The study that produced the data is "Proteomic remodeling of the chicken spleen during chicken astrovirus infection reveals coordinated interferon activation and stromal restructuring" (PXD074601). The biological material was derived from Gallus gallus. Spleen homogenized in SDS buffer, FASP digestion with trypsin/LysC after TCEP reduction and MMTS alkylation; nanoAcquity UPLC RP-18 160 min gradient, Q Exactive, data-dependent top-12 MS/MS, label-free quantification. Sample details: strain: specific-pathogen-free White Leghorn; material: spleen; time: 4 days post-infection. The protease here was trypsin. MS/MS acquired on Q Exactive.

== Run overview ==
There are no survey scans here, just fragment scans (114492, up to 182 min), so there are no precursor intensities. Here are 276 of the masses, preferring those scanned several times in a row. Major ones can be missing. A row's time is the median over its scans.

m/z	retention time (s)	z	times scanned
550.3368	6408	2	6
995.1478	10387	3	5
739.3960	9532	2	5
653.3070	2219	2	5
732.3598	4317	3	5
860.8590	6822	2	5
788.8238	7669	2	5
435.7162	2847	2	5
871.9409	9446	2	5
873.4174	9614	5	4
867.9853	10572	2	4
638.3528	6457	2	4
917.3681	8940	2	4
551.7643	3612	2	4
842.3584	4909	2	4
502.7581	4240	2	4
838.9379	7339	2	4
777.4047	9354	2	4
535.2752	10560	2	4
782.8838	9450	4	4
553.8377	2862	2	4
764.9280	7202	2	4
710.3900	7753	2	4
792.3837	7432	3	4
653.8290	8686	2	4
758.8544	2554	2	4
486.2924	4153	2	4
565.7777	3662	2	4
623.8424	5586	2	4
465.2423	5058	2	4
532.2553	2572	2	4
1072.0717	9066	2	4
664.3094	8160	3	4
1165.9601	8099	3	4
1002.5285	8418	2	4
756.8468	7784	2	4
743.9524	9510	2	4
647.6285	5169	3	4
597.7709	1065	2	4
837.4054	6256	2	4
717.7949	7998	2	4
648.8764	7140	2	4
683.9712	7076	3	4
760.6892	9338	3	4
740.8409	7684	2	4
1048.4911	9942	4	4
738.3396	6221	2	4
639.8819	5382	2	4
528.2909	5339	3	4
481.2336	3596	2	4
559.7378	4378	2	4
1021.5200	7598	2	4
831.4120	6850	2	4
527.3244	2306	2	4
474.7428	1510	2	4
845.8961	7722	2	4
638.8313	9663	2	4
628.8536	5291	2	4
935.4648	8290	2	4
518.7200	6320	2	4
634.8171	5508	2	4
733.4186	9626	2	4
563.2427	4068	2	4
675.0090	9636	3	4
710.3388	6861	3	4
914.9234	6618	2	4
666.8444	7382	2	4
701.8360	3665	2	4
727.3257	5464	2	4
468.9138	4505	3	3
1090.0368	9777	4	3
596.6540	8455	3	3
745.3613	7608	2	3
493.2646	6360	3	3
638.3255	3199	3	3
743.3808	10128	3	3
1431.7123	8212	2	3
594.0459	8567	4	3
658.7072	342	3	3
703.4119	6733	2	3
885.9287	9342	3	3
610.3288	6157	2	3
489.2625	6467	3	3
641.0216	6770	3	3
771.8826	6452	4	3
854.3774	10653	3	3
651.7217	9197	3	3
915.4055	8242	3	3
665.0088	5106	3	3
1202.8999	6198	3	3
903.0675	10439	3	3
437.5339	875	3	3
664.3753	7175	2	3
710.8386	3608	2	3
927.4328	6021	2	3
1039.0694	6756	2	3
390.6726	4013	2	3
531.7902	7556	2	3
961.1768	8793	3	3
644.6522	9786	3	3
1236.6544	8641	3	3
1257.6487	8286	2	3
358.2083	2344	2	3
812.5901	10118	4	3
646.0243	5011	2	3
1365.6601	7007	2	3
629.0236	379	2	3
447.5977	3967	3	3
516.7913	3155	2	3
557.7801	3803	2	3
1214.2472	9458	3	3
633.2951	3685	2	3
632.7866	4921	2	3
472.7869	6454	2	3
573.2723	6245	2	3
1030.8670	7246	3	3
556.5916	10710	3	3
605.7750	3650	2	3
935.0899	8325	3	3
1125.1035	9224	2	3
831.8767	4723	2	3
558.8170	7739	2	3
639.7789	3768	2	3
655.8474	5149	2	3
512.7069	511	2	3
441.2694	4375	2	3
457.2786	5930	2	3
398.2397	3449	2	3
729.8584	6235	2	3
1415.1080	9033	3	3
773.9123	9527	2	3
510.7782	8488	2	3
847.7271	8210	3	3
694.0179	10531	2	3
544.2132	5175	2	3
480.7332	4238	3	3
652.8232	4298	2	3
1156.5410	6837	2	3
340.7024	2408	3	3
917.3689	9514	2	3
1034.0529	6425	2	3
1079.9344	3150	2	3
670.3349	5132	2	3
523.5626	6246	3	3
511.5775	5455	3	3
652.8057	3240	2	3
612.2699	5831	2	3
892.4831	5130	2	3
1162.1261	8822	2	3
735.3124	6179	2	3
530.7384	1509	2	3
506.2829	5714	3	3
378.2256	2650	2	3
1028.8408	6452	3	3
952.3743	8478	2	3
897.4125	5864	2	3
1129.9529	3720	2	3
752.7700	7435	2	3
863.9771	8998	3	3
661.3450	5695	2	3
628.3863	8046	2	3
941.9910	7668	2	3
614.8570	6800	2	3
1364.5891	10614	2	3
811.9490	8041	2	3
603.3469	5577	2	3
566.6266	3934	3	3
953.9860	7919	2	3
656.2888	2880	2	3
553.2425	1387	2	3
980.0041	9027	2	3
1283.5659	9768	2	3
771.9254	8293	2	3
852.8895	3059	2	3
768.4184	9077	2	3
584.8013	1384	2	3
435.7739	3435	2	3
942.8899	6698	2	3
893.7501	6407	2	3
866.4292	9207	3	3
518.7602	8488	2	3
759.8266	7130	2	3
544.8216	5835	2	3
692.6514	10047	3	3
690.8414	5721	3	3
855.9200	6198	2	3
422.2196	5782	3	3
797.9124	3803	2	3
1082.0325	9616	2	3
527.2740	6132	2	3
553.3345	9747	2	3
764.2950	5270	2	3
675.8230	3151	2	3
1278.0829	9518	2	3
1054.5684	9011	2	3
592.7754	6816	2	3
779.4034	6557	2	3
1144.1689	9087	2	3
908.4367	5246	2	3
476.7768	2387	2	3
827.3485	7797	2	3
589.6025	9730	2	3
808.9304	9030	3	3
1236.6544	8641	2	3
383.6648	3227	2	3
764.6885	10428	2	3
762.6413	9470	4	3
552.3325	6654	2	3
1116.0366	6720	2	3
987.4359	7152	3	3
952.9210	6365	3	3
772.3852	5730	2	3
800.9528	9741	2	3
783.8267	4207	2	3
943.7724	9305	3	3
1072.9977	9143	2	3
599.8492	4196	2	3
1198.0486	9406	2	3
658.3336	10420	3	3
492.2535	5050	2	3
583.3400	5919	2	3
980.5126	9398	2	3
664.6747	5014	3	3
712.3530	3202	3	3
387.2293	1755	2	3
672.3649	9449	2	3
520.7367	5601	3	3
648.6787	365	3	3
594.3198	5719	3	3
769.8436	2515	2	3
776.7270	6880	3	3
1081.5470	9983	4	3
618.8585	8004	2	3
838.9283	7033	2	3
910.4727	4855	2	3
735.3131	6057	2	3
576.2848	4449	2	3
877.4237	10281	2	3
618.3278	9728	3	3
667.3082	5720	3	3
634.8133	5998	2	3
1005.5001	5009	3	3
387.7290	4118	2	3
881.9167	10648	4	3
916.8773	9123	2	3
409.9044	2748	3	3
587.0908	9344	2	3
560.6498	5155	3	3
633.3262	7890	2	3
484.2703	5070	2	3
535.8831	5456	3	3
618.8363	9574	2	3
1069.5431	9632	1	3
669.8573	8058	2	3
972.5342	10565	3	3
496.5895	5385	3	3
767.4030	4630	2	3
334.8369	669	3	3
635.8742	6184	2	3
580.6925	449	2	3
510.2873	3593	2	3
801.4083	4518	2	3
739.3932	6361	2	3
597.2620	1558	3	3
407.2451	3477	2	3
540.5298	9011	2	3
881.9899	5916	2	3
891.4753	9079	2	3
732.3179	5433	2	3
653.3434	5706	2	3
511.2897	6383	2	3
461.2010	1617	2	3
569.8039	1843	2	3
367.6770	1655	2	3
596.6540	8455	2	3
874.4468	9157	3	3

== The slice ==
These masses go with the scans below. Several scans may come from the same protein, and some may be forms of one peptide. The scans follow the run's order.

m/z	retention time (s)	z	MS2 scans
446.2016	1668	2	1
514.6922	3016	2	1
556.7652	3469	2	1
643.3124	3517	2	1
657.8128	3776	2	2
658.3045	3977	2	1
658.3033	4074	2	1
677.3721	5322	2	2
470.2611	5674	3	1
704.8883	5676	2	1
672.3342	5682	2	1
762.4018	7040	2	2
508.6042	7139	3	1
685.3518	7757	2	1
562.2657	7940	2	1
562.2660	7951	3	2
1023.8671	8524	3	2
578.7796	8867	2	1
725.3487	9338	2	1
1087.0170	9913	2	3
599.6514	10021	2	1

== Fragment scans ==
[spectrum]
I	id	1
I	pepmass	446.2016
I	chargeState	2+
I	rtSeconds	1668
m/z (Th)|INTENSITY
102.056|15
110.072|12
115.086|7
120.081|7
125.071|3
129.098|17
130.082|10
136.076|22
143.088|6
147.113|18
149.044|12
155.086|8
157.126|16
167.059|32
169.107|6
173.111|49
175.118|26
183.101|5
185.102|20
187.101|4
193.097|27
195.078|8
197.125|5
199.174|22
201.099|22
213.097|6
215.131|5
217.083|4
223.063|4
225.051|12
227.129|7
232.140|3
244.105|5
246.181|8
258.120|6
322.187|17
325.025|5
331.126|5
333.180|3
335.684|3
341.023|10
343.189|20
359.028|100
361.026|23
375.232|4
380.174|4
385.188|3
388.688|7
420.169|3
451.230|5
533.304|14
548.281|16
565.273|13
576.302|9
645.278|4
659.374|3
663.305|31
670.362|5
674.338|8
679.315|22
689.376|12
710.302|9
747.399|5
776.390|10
Matches:
1. DPNNEFR (90%)
Assignments: 102.056 E immonium, 120.081 F immonium, 175.118 y1, 195.078 b2-H2O, 322.187 y2, 380.174 y6-NH3++, 388.688 y6++, 451.230 y3, 565.273 y4, 679.315 y5

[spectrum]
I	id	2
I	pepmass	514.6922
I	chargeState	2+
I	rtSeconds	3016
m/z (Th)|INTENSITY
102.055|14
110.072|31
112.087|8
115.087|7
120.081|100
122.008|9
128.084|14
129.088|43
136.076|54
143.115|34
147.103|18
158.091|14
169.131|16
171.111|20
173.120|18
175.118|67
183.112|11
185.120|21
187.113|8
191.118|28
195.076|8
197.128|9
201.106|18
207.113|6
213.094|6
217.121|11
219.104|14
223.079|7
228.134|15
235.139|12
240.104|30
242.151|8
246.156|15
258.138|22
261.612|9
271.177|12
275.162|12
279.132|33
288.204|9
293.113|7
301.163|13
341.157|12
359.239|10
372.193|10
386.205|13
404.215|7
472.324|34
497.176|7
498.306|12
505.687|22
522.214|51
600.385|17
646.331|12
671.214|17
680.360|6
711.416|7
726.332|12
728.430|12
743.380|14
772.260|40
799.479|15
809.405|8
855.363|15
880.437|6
Matches:
1. QQTC(mmts)PTC(mmts)R (95%)
Assignments: 112.087 R-NH3 immonium, 158.091 y1-NH3, 175.118 y1, 261.612 y4++, 505.687 precursor-H2O++, 522.214 y4, 671.214 y5, 772.260 y6

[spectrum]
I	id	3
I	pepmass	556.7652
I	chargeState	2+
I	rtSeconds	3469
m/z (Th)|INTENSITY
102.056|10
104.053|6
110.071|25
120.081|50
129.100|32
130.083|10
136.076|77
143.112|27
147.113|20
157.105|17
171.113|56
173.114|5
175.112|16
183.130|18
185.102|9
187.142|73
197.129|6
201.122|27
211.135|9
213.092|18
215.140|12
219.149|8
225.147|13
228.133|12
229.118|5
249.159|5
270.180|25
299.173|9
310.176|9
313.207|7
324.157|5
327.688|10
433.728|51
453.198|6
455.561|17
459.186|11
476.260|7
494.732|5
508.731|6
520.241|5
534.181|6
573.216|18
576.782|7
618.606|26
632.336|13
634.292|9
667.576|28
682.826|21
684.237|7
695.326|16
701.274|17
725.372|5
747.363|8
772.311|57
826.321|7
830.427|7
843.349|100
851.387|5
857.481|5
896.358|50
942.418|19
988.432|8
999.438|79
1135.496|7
Matches:
1. IGVAAQNC(mmts)YK (99%)
Assignments: 136.076 Y immonium, 147.113 y1, 171.113 b2, 228.133 internal GVA, 270.180 b3, 299.173 internal GVAA, 310.176 y2, 573.216 y4, 701.274 y5, 772.311 y6, 826.321 y7-NH3, 843.349 y7, 942.418 y8, 999.438 y9

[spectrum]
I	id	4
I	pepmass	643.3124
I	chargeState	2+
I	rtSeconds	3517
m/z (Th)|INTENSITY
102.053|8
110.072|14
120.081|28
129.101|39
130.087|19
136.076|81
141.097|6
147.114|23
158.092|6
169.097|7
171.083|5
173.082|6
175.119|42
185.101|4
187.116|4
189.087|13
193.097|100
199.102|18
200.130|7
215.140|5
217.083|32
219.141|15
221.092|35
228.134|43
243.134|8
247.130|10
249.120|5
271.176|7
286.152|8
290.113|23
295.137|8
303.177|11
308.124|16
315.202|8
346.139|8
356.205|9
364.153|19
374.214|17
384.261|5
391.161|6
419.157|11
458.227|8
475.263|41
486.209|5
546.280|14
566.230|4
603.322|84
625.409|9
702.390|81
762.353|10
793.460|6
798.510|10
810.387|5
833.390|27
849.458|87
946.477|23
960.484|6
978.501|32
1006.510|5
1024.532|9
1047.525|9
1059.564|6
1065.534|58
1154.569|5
Matches:
1. GYSEFVQTAQR (99%)
Assignments: 120.081 F immonium, 136.076 Y immonium, 158.092 y1-NH3, 175.119 y1, 189.087 internal SE-CO, 193.097 a2, 217.083 internal SE, 221.092 b2, 228.134 internal VQ, 286.152 y2-NH3, 290.113 b3-H2O, 303.177 y2, 308.124 b3, 346.139 internal SEF-H2O, 356.205 y3-H2O, 364.153 internal SEF, 374.214 y3, 419.157 b4-H2O, 475.263 y4, 566.230 b5-H2O, 603.322 y5, 702.390 y6, 849.458 y7, 960.484 y8-H2O, 978.501 y8, 1047.525 y9-H2O, 1065.534 y9

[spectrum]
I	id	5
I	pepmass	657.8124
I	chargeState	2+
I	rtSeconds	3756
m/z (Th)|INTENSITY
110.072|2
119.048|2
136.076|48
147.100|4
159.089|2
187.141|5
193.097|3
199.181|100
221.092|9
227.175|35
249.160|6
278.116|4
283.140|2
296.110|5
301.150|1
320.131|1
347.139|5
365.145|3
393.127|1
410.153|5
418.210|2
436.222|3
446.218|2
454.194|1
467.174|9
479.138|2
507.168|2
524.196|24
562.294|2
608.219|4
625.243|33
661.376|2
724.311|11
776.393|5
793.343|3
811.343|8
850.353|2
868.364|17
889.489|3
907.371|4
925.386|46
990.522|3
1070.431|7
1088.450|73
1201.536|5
Matches:
1. IIYGGSVTGGNC(mmts)K (99%)
Assignments: 136.076 Y immonium, 193.097 internal YG-CO, 199.181 a2, 221.092 internal YG, 227.175 b2, 278.116 internal YGG, 296.110 y2, 301.150 internal GGSV, 365.145 internal YGGS, 393.127 y3-NH3, 410.153 y3, 454.194 y10-H2O++, 467.174 y4, 507.168 y5-NH3, 524.196 y5, 608.219 y6-NH3, 625.243 y6, 724.311 y7, 811.343 y8, 850.353 y9-H2O, 868.364 y9, 907.371 y10-H2O, 925.386 y10, 1070.431 y11-H2O, 1088.450 y11, 1201.536 y12

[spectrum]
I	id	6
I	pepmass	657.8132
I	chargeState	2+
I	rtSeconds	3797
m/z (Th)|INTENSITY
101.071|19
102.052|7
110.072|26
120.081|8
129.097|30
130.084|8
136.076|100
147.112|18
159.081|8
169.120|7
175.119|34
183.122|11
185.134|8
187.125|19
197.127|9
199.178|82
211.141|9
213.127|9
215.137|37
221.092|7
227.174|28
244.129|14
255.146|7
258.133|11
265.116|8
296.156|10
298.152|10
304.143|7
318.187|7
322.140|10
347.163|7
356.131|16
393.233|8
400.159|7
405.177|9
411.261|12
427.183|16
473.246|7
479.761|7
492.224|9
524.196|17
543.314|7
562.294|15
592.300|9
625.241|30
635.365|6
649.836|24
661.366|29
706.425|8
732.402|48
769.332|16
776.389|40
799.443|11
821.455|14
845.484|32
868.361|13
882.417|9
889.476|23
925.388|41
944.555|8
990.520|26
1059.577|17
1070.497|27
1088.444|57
The same precursor as scan 5. Recurring here: that scan's b2, y5, y6, y9, y10 and y11.
Matches:
1. IIYGGSVTGGNC(mmts)K (99%)
Assignments: 130.084 y1-NH3, 136.076 Y immonium, 147.112 y1, 199.178 a2, 227.174 b2, 244.129 internal GSV, 524.196 y5, 625.241 y6, 868.361 y9, 925.388 y10, 1088.444 y11

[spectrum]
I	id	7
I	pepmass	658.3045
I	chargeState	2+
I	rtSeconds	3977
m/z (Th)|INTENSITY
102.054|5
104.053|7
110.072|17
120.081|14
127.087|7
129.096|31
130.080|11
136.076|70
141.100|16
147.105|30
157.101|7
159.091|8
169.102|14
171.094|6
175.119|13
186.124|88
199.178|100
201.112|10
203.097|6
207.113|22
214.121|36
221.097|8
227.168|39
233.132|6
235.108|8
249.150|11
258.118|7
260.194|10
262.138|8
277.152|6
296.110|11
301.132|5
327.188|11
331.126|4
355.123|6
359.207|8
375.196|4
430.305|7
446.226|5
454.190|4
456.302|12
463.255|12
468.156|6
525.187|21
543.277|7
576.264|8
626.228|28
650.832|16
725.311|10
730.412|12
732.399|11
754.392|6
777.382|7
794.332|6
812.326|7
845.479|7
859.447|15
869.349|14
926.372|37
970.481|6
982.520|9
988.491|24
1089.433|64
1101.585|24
Compared with scan 6, this peptide measures about 0.98 Da heavier. Moved by the same mass: scan 6's y6 to 626.228, y9 to 869.349, y10 to 926.372, y11 to 1089.433.
Matches:
1. IIYGGSVTGGN(deam)C(mmts)K (95%)
Assignments: 136.076 Y immonium, 199.178 a2, 296.110 y2, 331.126 internal TGGN(deam), 468.156 y4, 626.228 y6, 812.326 y8, 869.349 y9, 926.372 y10, 1089.433 y11

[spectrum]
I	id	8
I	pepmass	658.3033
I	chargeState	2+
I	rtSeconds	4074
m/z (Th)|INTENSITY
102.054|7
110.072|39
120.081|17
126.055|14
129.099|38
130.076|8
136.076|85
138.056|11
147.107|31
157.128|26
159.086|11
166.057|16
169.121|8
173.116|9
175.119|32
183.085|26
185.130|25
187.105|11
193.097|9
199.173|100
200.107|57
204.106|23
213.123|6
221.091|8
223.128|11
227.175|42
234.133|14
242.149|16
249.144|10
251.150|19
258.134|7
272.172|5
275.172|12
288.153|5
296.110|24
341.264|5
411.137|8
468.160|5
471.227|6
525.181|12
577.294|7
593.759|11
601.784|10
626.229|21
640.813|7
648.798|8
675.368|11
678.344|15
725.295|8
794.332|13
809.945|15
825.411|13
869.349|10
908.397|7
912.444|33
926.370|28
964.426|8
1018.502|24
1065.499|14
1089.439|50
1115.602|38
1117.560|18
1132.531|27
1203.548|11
Same precursor as scan 7, but 2 min later. Shared peaks include that scan's y2, y4, y6, y9, y10 and y11.
Matches:
1. IIYGGSVTGGN(deam)C(mmts)K (99%)
Assignments: 136.076 Y immonium, 227.175 b2, 288.153 internal SVT, 296.110 y2, 411.137 y3, 468.160 y4, 525.181 y5, 626.229 y6, 725.295 y7, 869.349 y9, 926.370 y10, 1089.439 y11

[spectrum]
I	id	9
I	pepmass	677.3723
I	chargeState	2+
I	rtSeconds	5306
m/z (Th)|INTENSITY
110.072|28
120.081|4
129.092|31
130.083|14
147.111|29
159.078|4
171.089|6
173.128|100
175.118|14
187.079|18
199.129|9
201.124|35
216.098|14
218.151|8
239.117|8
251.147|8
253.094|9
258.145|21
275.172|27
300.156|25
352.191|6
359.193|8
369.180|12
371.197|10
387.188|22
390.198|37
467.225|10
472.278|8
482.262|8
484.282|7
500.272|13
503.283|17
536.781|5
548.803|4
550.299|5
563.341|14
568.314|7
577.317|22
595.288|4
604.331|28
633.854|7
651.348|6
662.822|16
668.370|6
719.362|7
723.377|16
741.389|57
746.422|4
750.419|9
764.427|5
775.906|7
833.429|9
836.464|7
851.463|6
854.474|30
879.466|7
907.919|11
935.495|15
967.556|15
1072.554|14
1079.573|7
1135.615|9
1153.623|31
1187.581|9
Matches:
1. SLGELIHTLN(deam)GAK (99%)
Assignments: 110.072 H immonium, 147.111 y1, 173.128 a2, 201.124 b2, 218.151 y2, 258.145 b3, 275.172 y3, 300.156 internal LGE, 359.193 a4, 369.180 b4-H2O, 371.197 y7++, 387.188 b4, 390.198 y4, 467.225 internal HTLN(deam), 472.278 a5, 482.262 b5-H2O, 484.282 y9++, 500.272 b5, 503.283 y5, 548.803 y10++, 568.314 y11-H2O++, 577.317 y11++, 604.331 y6, 633.854 y12++, 668.370 precursor-H2O++, 723.377 y7-H2O, 741.389 y7, 750.419 b7, 836.464 y8-H2O, 851.463 b8, 854.474 y8, 967.556 y9, 1079.573 b10, 1135.615 y11-H2O, 1153.623 y11

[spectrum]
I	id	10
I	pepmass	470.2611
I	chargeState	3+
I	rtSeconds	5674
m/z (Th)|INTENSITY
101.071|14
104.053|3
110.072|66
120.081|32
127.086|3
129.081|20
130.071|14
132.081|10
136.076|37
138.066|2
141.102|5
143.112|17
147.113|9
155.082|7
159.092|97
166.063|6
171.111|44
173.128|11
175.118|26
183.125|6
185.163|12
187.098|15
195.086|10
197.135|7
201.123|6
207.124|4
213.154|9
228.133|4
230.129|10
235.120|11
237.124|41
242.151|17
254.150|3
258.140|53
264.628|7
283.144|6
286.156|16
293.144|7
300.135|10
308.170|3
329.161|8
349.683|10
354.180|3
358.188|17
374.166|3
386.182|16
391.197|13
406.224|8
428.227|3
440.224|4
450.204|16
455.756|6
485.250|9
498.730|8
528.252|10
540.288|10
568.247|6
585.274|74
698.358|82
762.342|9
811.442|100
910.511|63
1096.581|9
Matches:
1. IGAAWVILGHSER (99%)
Assignments: 110.072 H immonium, 159.092 W immonium, 171.111 b2, 175.118 y1, 187.098 y3-H2O++, 195.086 internal GH, 242.151 b3, 264.628 y4++, 286.156 y2-H2O, 293.144 y5++, 308.170 internal LGH, 329.161 internal AAW, 349.683 y6++, 374.166 y3-NH3, 386.182 internal GAAW, 391.197 y3, 406.224 y7++, 428.227 internal AAWV, 455.756 y8++, 528.252 y4, 540.288 y9-NH3++, 568.247 y5-NH3, 585.274 y5, 698.358 y6, 811.442 y7, 910.511 y8, 1096.581 y9

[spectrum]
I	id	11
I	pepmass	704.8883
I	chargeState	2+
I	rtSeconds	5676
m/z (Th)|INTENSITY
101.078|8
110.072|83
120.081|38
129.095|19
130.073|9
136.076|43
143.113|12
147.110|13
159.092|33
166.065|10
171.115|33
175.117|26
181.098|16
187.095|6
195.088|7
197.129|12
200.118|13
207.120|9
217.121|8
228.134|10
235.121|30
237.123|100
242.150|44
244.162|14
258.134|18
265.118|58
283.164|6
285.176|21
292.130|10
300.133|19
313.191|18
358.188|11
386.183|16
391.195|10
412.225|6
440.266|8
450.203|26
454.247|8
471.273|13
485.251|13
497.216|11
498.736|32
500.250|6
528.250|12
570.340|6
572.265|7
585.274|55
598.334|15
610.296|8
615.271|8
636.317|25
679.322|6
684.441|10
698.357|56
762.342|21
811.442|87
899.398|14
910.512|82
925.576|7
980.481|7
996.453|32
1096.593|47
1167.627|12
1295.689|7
The same neutral mass as scan 10, at another charge and at about the same time. Recurring here: scan 10's y1, y3, y4, y5, y6, y7, y8 and y9.
Matches:
1. IGAAWVILGHSER (99%)
Assignments: 110.072 H immonium, 159.092 W immonium, 171.115 b2, 175.117 y1, 195.088 internal GH, 242.150 b3, 313.191 b4, 386.183 internal GAAW, 391.195 y3, 528.250 y4, 570.340 a6, 585.274 y5, 598.334 b6, 698.357 y6, 811.442 y7, 910.512 y8, 1096.593 y9, 1167.627 y10, 1295.689 y12

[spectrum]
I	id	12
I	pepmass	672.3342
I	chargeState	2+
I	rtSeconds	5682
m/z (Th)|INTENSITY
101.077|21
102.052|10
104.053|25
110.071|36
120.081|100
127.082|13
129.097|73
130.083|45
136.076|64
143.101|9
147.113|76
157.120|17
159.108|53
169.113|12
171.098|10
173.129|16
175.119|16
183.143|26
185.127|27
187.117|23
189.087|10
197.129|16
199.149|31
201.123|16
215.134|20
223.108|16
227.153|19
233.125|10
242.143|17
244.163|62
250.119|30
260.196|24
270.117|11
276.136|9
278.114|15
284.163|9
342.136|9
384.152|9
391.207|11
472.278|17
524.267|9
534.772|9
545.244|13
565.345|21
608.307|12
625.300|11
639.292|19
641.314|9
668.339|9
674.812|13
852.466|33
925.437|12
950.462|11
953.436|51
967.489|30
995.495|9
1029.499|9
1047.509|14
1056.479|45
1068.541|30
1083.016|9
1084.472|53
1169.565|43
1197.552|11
Matches:
1. GAFTGEISPAMIK plus a sodium ion in place of a proton (+21.982 Da), site not determined (90%)
Assignments: 104.053 M immonium, 120.081 F immonium, 147.113 y1, 260.196 y2, 276.136 b3, 534.772 y10++, 608.307 y11++, 925.437 a10, 950.462 y9-NH3, 953.436 b10, 967.489 y9, 1056.479 a11, 1068.541 y10, 1084.472 b11, 1169.565 a12, 1197.552 b12

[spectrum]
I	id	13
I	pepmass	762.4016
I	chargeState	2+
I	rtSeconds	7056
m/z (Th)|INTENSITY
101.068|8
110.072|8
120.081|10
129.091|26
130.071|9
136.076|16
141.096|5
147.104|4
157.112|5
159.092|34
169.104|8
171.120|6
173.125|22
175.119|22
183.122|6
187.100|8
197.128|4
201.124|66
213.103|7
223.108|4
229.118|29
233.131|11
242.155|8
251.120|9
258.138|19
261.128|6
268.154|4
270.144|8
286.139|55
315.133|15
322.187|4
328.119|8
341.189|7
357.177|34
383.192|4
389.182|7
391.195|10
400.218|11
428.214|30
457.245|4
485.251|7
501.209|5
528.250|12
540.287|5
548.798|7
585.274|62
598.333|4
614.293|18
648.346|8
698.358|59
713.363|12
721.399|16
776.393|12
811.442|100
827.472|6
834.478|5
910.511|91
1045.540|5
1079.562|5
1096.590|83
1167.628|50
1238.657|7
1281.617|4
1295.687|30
Against scan 11, the neutral mass is about 115.03 Da heavier. Shared peaks include scan 11's y4, y5, y6, y7, y8, y9, y10 and y12. Moved by the same mass: scan 11's b2 to 286.139 (b3 here), b3 to 357.177 (b4 here), b4 to 428.214 (b5 here), b6 to 713.363 (b7 here).
Matches:
1. DIGAAWVILGHSER (99%)
Assignments: 110.072 H immonium, 159.092 W immonium, 175.119 y1, 201.124 a2, 229.118 b2, 286.139 b3, 357.177 b4, 391.195 y3, 400.218 a5, 428.214 b5, 528.250 y4, 540.287 y9-NH3++, 548.798 y9++, 585.274 y5, 614.293 b6, 648.346 y12++, 698.358 y6, 713.363 b7, 811.442 y7, 910.511 y8, 1079.562 y9-NH3, 1096.590 y9, 1167.628 y10, 1238.657 y11, 1295.687 y12

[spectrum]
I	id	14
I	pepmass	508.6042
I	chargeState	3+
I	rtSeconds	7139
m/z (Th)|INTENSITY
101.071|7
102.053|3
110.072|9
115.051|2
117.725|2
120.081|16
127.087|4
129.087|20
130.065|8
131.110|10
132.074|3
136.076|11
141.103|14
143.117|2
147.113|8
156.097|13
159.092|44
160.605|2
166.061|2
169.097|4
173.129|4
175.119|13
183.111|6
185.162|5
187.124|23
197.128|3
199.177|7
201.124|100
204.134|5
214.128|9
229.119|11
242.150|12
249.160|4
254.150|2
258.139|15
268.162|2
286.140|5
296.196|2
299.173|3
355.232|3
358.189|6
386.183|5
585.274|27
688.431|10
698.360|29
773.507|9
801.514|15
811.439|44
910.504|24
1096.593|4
Same neutral mass as scan 13, in a different charge state. The peaks in common include scan 13's b2, b3, y1, y5, y6, y7, y8 and y9.
Matches:
1. DIGAAWVILGHSER (99%)
Assignments: 110.072 H immonium, 159.092 W immonium, 175.119 y1, 201.124 a2, 229.119 b2, 242.150 internal IGA, 286.140 b3, 386.183 internal GAAW, 585.274 y5, 698.360 y6, 811.439 y7, 910.504 y8, 1096.593 y9

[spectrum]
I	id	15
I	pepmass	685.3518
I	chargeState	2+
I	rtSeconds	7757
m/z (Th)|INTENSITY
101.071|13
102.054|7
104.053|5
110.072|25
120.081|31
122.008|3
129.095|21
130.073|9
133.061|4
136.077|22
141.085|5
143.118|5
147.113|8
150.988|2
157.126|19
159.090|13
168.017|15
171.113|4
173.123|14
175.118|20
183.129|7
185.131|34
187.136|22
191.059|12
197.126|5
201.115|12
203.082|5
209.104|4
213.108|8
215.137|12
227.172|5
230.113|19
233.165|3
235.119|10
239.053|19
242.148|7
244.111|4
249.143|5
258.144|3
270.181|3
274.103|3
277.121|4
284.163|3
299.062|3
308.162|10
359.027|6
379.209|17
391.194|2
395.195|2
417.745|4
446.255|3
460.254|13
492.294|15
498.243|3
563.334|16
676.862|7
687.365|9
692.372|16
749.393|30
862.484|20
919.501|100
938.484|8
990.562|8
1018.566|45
Matches:
1. VAHALAEGLGVIAC(mmts) (99%)
Assignments: 102.054 E immonium, 110.072 H immonium, 143.118 a2, 168.017 y1, 171.113 b2, 185.131 internal AL, 209.104 internal AH, 239.053 y2, 270.181 internal LGV, 379.209 b4, 460.254 b10++, 492.294 b5, 563.334 b6, 692.372 b7, 749.393 b8, 862.484 b9, 919.501 b10, 1018.566 b11

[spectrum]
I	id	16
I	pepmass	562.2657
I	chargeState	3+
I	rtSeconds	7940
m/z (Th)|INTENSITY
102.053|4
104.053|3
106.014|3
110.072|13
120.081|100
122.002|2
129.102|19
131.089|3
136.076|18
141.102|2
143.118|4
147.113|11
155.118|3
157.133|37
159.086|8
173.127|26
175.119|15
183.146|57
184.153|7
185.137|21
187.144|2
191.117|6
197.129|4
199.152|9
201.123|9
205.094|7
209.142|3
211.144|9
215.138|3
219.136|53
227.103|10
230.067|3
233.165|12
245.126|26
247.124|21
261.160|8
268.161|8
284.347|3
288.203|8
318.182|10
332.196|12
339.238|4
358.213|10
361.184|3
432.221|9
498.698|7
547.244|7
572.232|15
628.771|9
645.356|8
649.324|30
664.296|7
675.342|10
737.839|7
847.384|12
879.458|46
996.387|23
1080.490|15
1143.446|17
Matches:
1. PIFALFC(mmts)GDKDAEGR (99%)
Assignments: 120.081 F immonium, 175.119 y1, 183.146 a2, 211.144 b2, 332.196 internal IFA, 358.213 b3, 361.184 y3, 432.221 y4, 498.698 y9++, 547.244 y5, 572.232 y10++, 628.771 y11++, 664.296 y12++, 675.342 y6, 847.384 y8, 996.387 y9, 1143.446 y10

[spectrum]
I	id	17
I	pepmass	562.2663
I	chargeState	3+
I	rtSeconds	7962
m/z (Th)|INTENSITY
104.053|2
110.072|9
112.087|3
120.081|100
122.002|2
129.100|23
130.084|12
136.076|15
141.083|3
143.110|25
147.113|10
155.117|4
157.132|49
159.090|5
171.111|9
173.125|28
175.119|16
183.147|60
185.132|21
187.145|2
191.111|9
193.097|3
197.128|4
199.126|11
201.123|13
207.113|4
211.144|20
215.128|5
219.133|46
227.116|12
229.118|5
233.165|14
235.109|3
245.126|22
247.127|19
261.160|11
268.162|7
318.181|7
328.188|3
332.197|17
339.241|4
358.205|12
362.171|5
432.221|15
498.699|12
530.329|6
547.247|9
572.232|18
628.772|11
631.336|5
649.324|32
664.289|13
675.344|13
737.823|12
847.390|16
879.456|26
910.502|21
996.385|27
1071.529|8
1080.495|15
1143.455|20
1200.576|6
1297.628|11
Same precursor as scan 16 and at about the same time. Recurring here: that scan's y6, y8, y9, y9++, y10, y10++, y11++ and y12++.
Matches:
1. PIFALFC(mmts)GDKDAEGR (99%)
Assignments: 112.087 R-NH3 immonium, 120.081 F immonium, 175.119 y1, 183.147 a2, 211.144 b2, 332.197 internal IFA, 432.221 y4, 498.699 y9++, 547.247 y5, 572.232 y10++, 628.772 y11++, 664.289 y12++, 675.344 y6, 737.823 y13++, 847.390 y8, 996.385 y9, 1143.455 y10

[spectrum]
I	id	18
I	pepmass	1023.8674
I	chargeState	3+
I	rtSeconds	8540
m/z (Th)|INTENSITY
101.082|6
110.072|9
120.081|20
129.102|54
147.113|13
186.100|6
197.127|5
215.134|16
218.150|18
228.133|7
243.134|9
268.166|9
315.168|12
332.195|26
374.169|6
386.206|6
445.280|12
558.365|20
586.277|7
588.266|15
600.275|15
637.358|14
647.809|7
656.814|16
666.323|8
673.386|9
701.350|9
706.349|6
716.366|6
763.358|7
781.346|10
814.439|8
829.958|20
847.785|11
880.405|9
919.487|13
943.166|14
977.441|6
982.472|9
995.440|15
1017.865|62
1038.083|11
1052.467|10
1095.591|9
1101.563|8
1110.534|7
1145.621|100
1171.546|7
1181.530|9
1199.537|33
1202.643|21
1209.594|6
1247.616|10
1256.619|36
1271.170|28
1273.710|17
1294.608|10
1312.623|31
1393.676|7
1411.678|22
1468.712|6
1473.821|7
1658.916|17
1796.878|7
Matches:
1. ELASQHDVDGFLVGGASLKPEFVDIINAK (99%)
Assignments: 110.072 H immonium, 120.081 F immonium, 129.102 y1-H2O, 147.113 y1, 218.150 y2, 228.133 internal IN, 243.134 b2, 315.168 y3-NH3, 332.195 y3, 374.169 internal PEF, 445.280 y4, 558.365 y5, 588.266 internal PEFVD, 600.275 b11++, 637.358 y11++, 647.809 b12-H2O++, 656.814 b12++, 666.323 b6, 673.386 y6, 701.350 internal PEFVDI, 706.349 b13++, 763.358 b15++, 781.346 b7, 829.958 y16++, 880.405 b8, 977.441 b9-H2O, 995.440 b9, 1017.865 precursor-H2O+++, 1038.083 y20++, 1052.467 b10, 1095.591 y21++, 1145.621 y10, 1171.546 a11, 1181.530 b11-H2O, 1199.537 b11, 1202.643 y23++, 1247.616 b24-H2O++, 1256.619 b24++, 1271.170 y24++, 1273.710 y11, 1294.608 b12-H2O, 1312.623 b12, 1393.676 b13-H2O, 1411.678 b13, 1468.712 b14, 1473.821 y13, 1658.916 y16, 1796.878 b18

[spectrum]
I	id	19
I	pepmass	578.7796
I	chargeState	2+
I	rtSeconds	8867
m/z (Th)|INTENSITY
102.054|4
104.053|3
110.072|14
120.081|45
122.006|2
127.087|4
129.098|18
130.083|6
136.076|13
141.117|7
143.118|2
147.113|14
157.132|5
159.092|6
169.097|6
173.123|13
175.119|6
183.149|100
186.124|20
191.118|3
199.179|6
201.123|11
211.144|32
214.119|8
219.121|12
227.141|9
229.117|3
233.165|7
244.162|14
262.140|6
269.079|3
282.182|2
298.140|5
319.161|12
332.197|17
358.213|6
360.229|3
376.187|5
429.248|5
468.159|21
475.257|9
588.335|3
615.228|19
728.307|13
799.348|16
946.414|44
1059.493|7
Compared with scan 16, the neutral mass is about 528.23 Da lighter. Shared peaks include scan 16's b2 and b3. Moved by the same mass: that scan's y6 to 147.113 (y1 here), y8 to 319.161 (y3 here), y9 to 468.159 (y4 here), y10 to 615.228 (y5 here).
Matches:
1. PIFALFC(mmts)GDK (99%)
Assignments: 120.081 F immonium, 147.113 y1, 183.149 a2, 211.144 b2, 262.140 y2, 319.161 y3, 332.197 internal IFA, 358.213 b3, 429.248 b4, 468.159 y4, 615.228 y5, 728.307 y6, 799.348 y7, 946.414 y8, 1059.493 y9

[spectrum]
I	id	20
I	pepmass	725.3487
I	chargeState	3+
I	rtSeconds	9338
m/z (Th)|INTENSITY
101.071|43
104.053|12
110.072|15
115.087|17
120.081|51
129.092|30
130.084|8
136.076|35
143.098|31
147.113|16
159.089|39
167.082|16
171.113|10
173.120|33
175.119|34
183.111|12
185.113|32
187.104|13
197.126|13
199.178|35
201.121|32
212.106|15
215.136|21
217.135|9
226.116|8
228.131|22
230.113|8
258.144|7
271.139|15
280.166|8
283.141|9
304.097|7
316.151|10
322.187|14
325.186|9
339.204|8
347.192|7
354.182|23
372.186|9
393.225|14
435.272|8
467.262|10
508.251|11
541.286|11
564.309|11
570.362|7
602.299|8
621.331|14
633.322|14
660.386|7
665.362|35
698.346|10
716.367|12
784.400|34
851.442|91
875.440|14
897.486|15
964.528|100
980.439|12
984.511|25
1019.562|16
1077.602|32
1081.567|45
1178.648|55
Matches:
1. LSADTEVVC(mmts)GAPSIYLDFAR as its M+1 isotope (90%)
Assignments: 120.081 F immonium, 136.076 Y immonium, 175.119 y1, 183.111 b2-H2O, 201.121 b2, 393.225 y3, 508.251 y4, 541.286 y9++, 621.331 y5, 784.400 y6, 897.486 y7, 984.511 y8, 1081.567 y9

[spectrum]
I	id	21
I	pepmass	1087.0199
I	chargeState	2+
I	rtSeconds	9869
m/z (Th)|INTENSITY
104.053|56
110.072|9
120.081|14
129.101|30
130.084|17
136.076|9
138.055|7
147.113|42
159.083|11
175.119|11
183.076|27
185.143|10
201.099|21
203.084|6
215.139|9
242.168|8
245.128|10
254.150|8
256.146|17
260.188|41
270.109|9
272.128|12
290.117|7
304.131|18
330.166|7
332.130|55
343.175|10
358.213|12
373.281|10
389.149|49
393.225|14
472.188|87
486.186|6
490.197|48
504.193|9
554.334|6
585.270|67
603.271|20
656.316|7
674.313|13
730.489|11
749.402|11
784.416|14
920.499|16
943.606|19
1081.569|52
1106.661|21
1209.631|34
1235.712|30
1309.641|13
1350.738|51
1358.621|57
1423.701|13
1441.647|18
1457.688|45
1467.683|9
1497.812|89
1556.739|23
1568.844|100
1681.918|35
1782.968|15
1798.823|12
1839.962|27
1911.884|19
Matches:
1. LSADTEVVC(mmts)GAPSIYLDFAR (90%)
Assignments: 120.081 F immonium, 136.076 Y immonium, 175.119 y1, 254.150 b3-H2O, 393.225 y3, 1081.569 y9, 1209.631 y11, 1358.621 y12, 1457.688 y13

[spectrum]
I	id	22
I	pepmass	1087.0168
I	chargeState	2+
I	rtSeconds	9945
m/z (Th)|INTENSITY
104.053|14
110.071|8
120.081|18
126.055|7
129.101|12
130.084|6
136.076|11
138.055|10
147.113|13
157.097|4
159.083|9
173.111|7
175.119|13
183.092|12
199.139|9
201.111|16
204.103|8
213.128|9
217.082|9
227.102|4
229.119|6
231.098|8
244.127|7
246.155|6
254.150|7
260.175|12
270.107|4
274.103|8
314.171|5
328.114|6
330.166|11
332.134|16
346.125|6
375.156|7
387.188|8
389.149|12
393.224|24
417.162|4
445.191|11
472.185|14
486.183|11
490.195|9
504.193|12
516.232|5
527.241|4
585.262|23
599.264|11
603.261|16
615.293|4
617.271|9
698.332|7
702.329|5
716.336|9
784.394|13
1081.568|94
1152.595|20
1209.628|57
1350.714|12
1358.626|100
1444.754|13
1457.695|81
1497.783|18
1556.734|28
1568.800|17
Same precursor as scan 21. Shared peaks include scan 21's y1, y3, y9, y11, y12 and y13.
Matches:
1. LSADTEVVC(mmts)GAPSIYLDFAR (99%)
Assignments: 120.081 F immonium, 136.076 Y immonium, 175.119 y1, 217.082 internal DT, 229.119 internal EV, 231.098 internal TE, 246.155 y2, 254.150 b3-H2O, 274.103 internal SAD, 328.114 internal DTE-H2O, 330.166 internal TEV, 346.125 internal DTE, 387.188 b4, 393.224 y3, 417.162 internal ADTE, 445.191 internal DTEV, 599.264 b6-H2O, 617.271 b6, 698.332 b7-H2O, 716.336 b7, 784.394 y6, 1081.568 y9, 1152.595 y10, 1209.628 y11, 1358.626 y12, 1457.695 y13, 1556.734 y14

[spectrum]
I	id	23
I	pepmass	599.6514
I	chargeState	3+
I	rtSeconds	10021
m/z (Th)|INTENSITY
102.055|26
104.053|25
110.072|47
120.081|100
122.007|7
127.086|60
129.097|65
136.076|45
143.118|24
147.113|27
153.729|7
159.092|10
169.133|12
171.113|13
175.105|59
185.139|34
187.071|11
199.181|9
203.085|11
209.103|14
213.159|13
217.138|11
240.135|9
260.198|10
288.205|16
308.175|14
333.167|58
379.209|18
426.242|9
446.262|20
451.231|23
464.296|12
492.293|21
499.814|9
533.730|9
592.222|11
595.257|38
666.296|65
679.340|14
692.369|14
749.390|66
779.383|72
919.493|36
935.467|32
Compared with scan 15, this peptide measures about 427.24 Da heavier. Recurring here: scan 15's b2, b4, b5, b7, b8 and b10. Shifted by that mass: scan 15's y1 to 595.257 (y5 here), y2 to 666.296 (y6 here).
Matches:
1. VAHALAEGLGVIAC(mmts)IGEK (99%)
Assignments: 102.055 E immonium, 110.072 H immonium, 143.118 a2, 147.113 y1, 171.113 b2, 187.071 internal EG, 209.103 internal AH, 213.159 internal VI, 308.175 b3, 379.209 b4, 446.262 y4, 464.296 a5, 492.293 b5, 595.257 y5, 666.296 y6, 692.369 b7, 749.390 b8, 779.383 y7, 919.493 b10, 935.467 y9

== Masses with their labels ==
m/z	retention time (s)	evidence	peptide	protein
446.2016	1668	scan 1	DPNNEFR	TXNDC17
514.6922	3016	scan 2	QQTC(mmts)PTC(mmts)R	RING-type E3 ubiquitin transferase (A0A8V0XAL1)
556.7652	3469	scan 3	IGVAAQNC(mmts)YK	TPI1
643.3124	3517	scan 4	GYSEFVQTAQR	TXNDC17
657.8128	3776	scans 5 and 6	IIYGGSVTGGNC(mmts)K	TPI1
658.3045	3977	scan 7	IIYGGSVTGGN(deam)C(mmts)K	TPI1
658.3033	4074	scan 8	IIYGGSVTGGN(deam)C(mmts)K	TPI1
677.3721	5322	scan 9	SLGELIHTLN(deam)GAK	TPI1
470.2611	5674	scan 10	IGAAWVILGHSER	TPI1
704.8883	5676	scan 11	IGAAWVILGHSER	TPI1
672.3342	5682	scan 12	GAFTGEISPAMIK with a sodium ion in place of a proton (+21.982 Da) (unlocalised)	TPI1
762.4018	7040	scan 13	DIGAAWVILGHSER	TPI1
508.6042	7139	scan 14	DIGAAWVILGHSER	TPI1
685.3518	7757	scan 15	VAHALAEGLGVIAC(mmts)	TPI1
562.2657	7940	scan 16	PIFALFC(mmts)GDKDAEGR	TXNDC17
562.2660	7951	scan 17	PIFALFC(mmts)GDKDAEGR	TXNDC17
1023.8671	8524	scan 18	ELASQHDVDGFLVGGASLKPEFVDIINAK	TPI1
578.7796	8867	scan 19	PIFALFC(mmts)GDK	TXNDC17
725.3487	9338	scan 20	LSADTEVVC(mmts)GAPSIYLDFAR as its M+1 isotope	TPI1
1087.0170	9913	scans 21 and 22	LSADTEVVC(mmts)GAPSIYLDFAR	TPI1
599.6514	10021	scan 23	VAHALAEGLGVIAC(mmts)IGEK	TPI1

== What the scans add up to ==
- Scans 1, 4, 16, 17 and 19: 4 peptides of Thioredoxin domain-containing protein 17 (TXNDC17, A0A8V1AMY7). These scans cover residues 10-20, 25-39 and 75-81 of its 119 residues.
- Scans 3, 5, 6, 7, 8, 9, 10, 11, 12, 13, 14, 15, 18, 20, 21, 22 and 23: 10 peptides of Triosephosphate isomerase (TPI1, P00940). These scans cover residues 20-52, 59-68, 72-98, 113-130 and 206-247 of its 248 residues.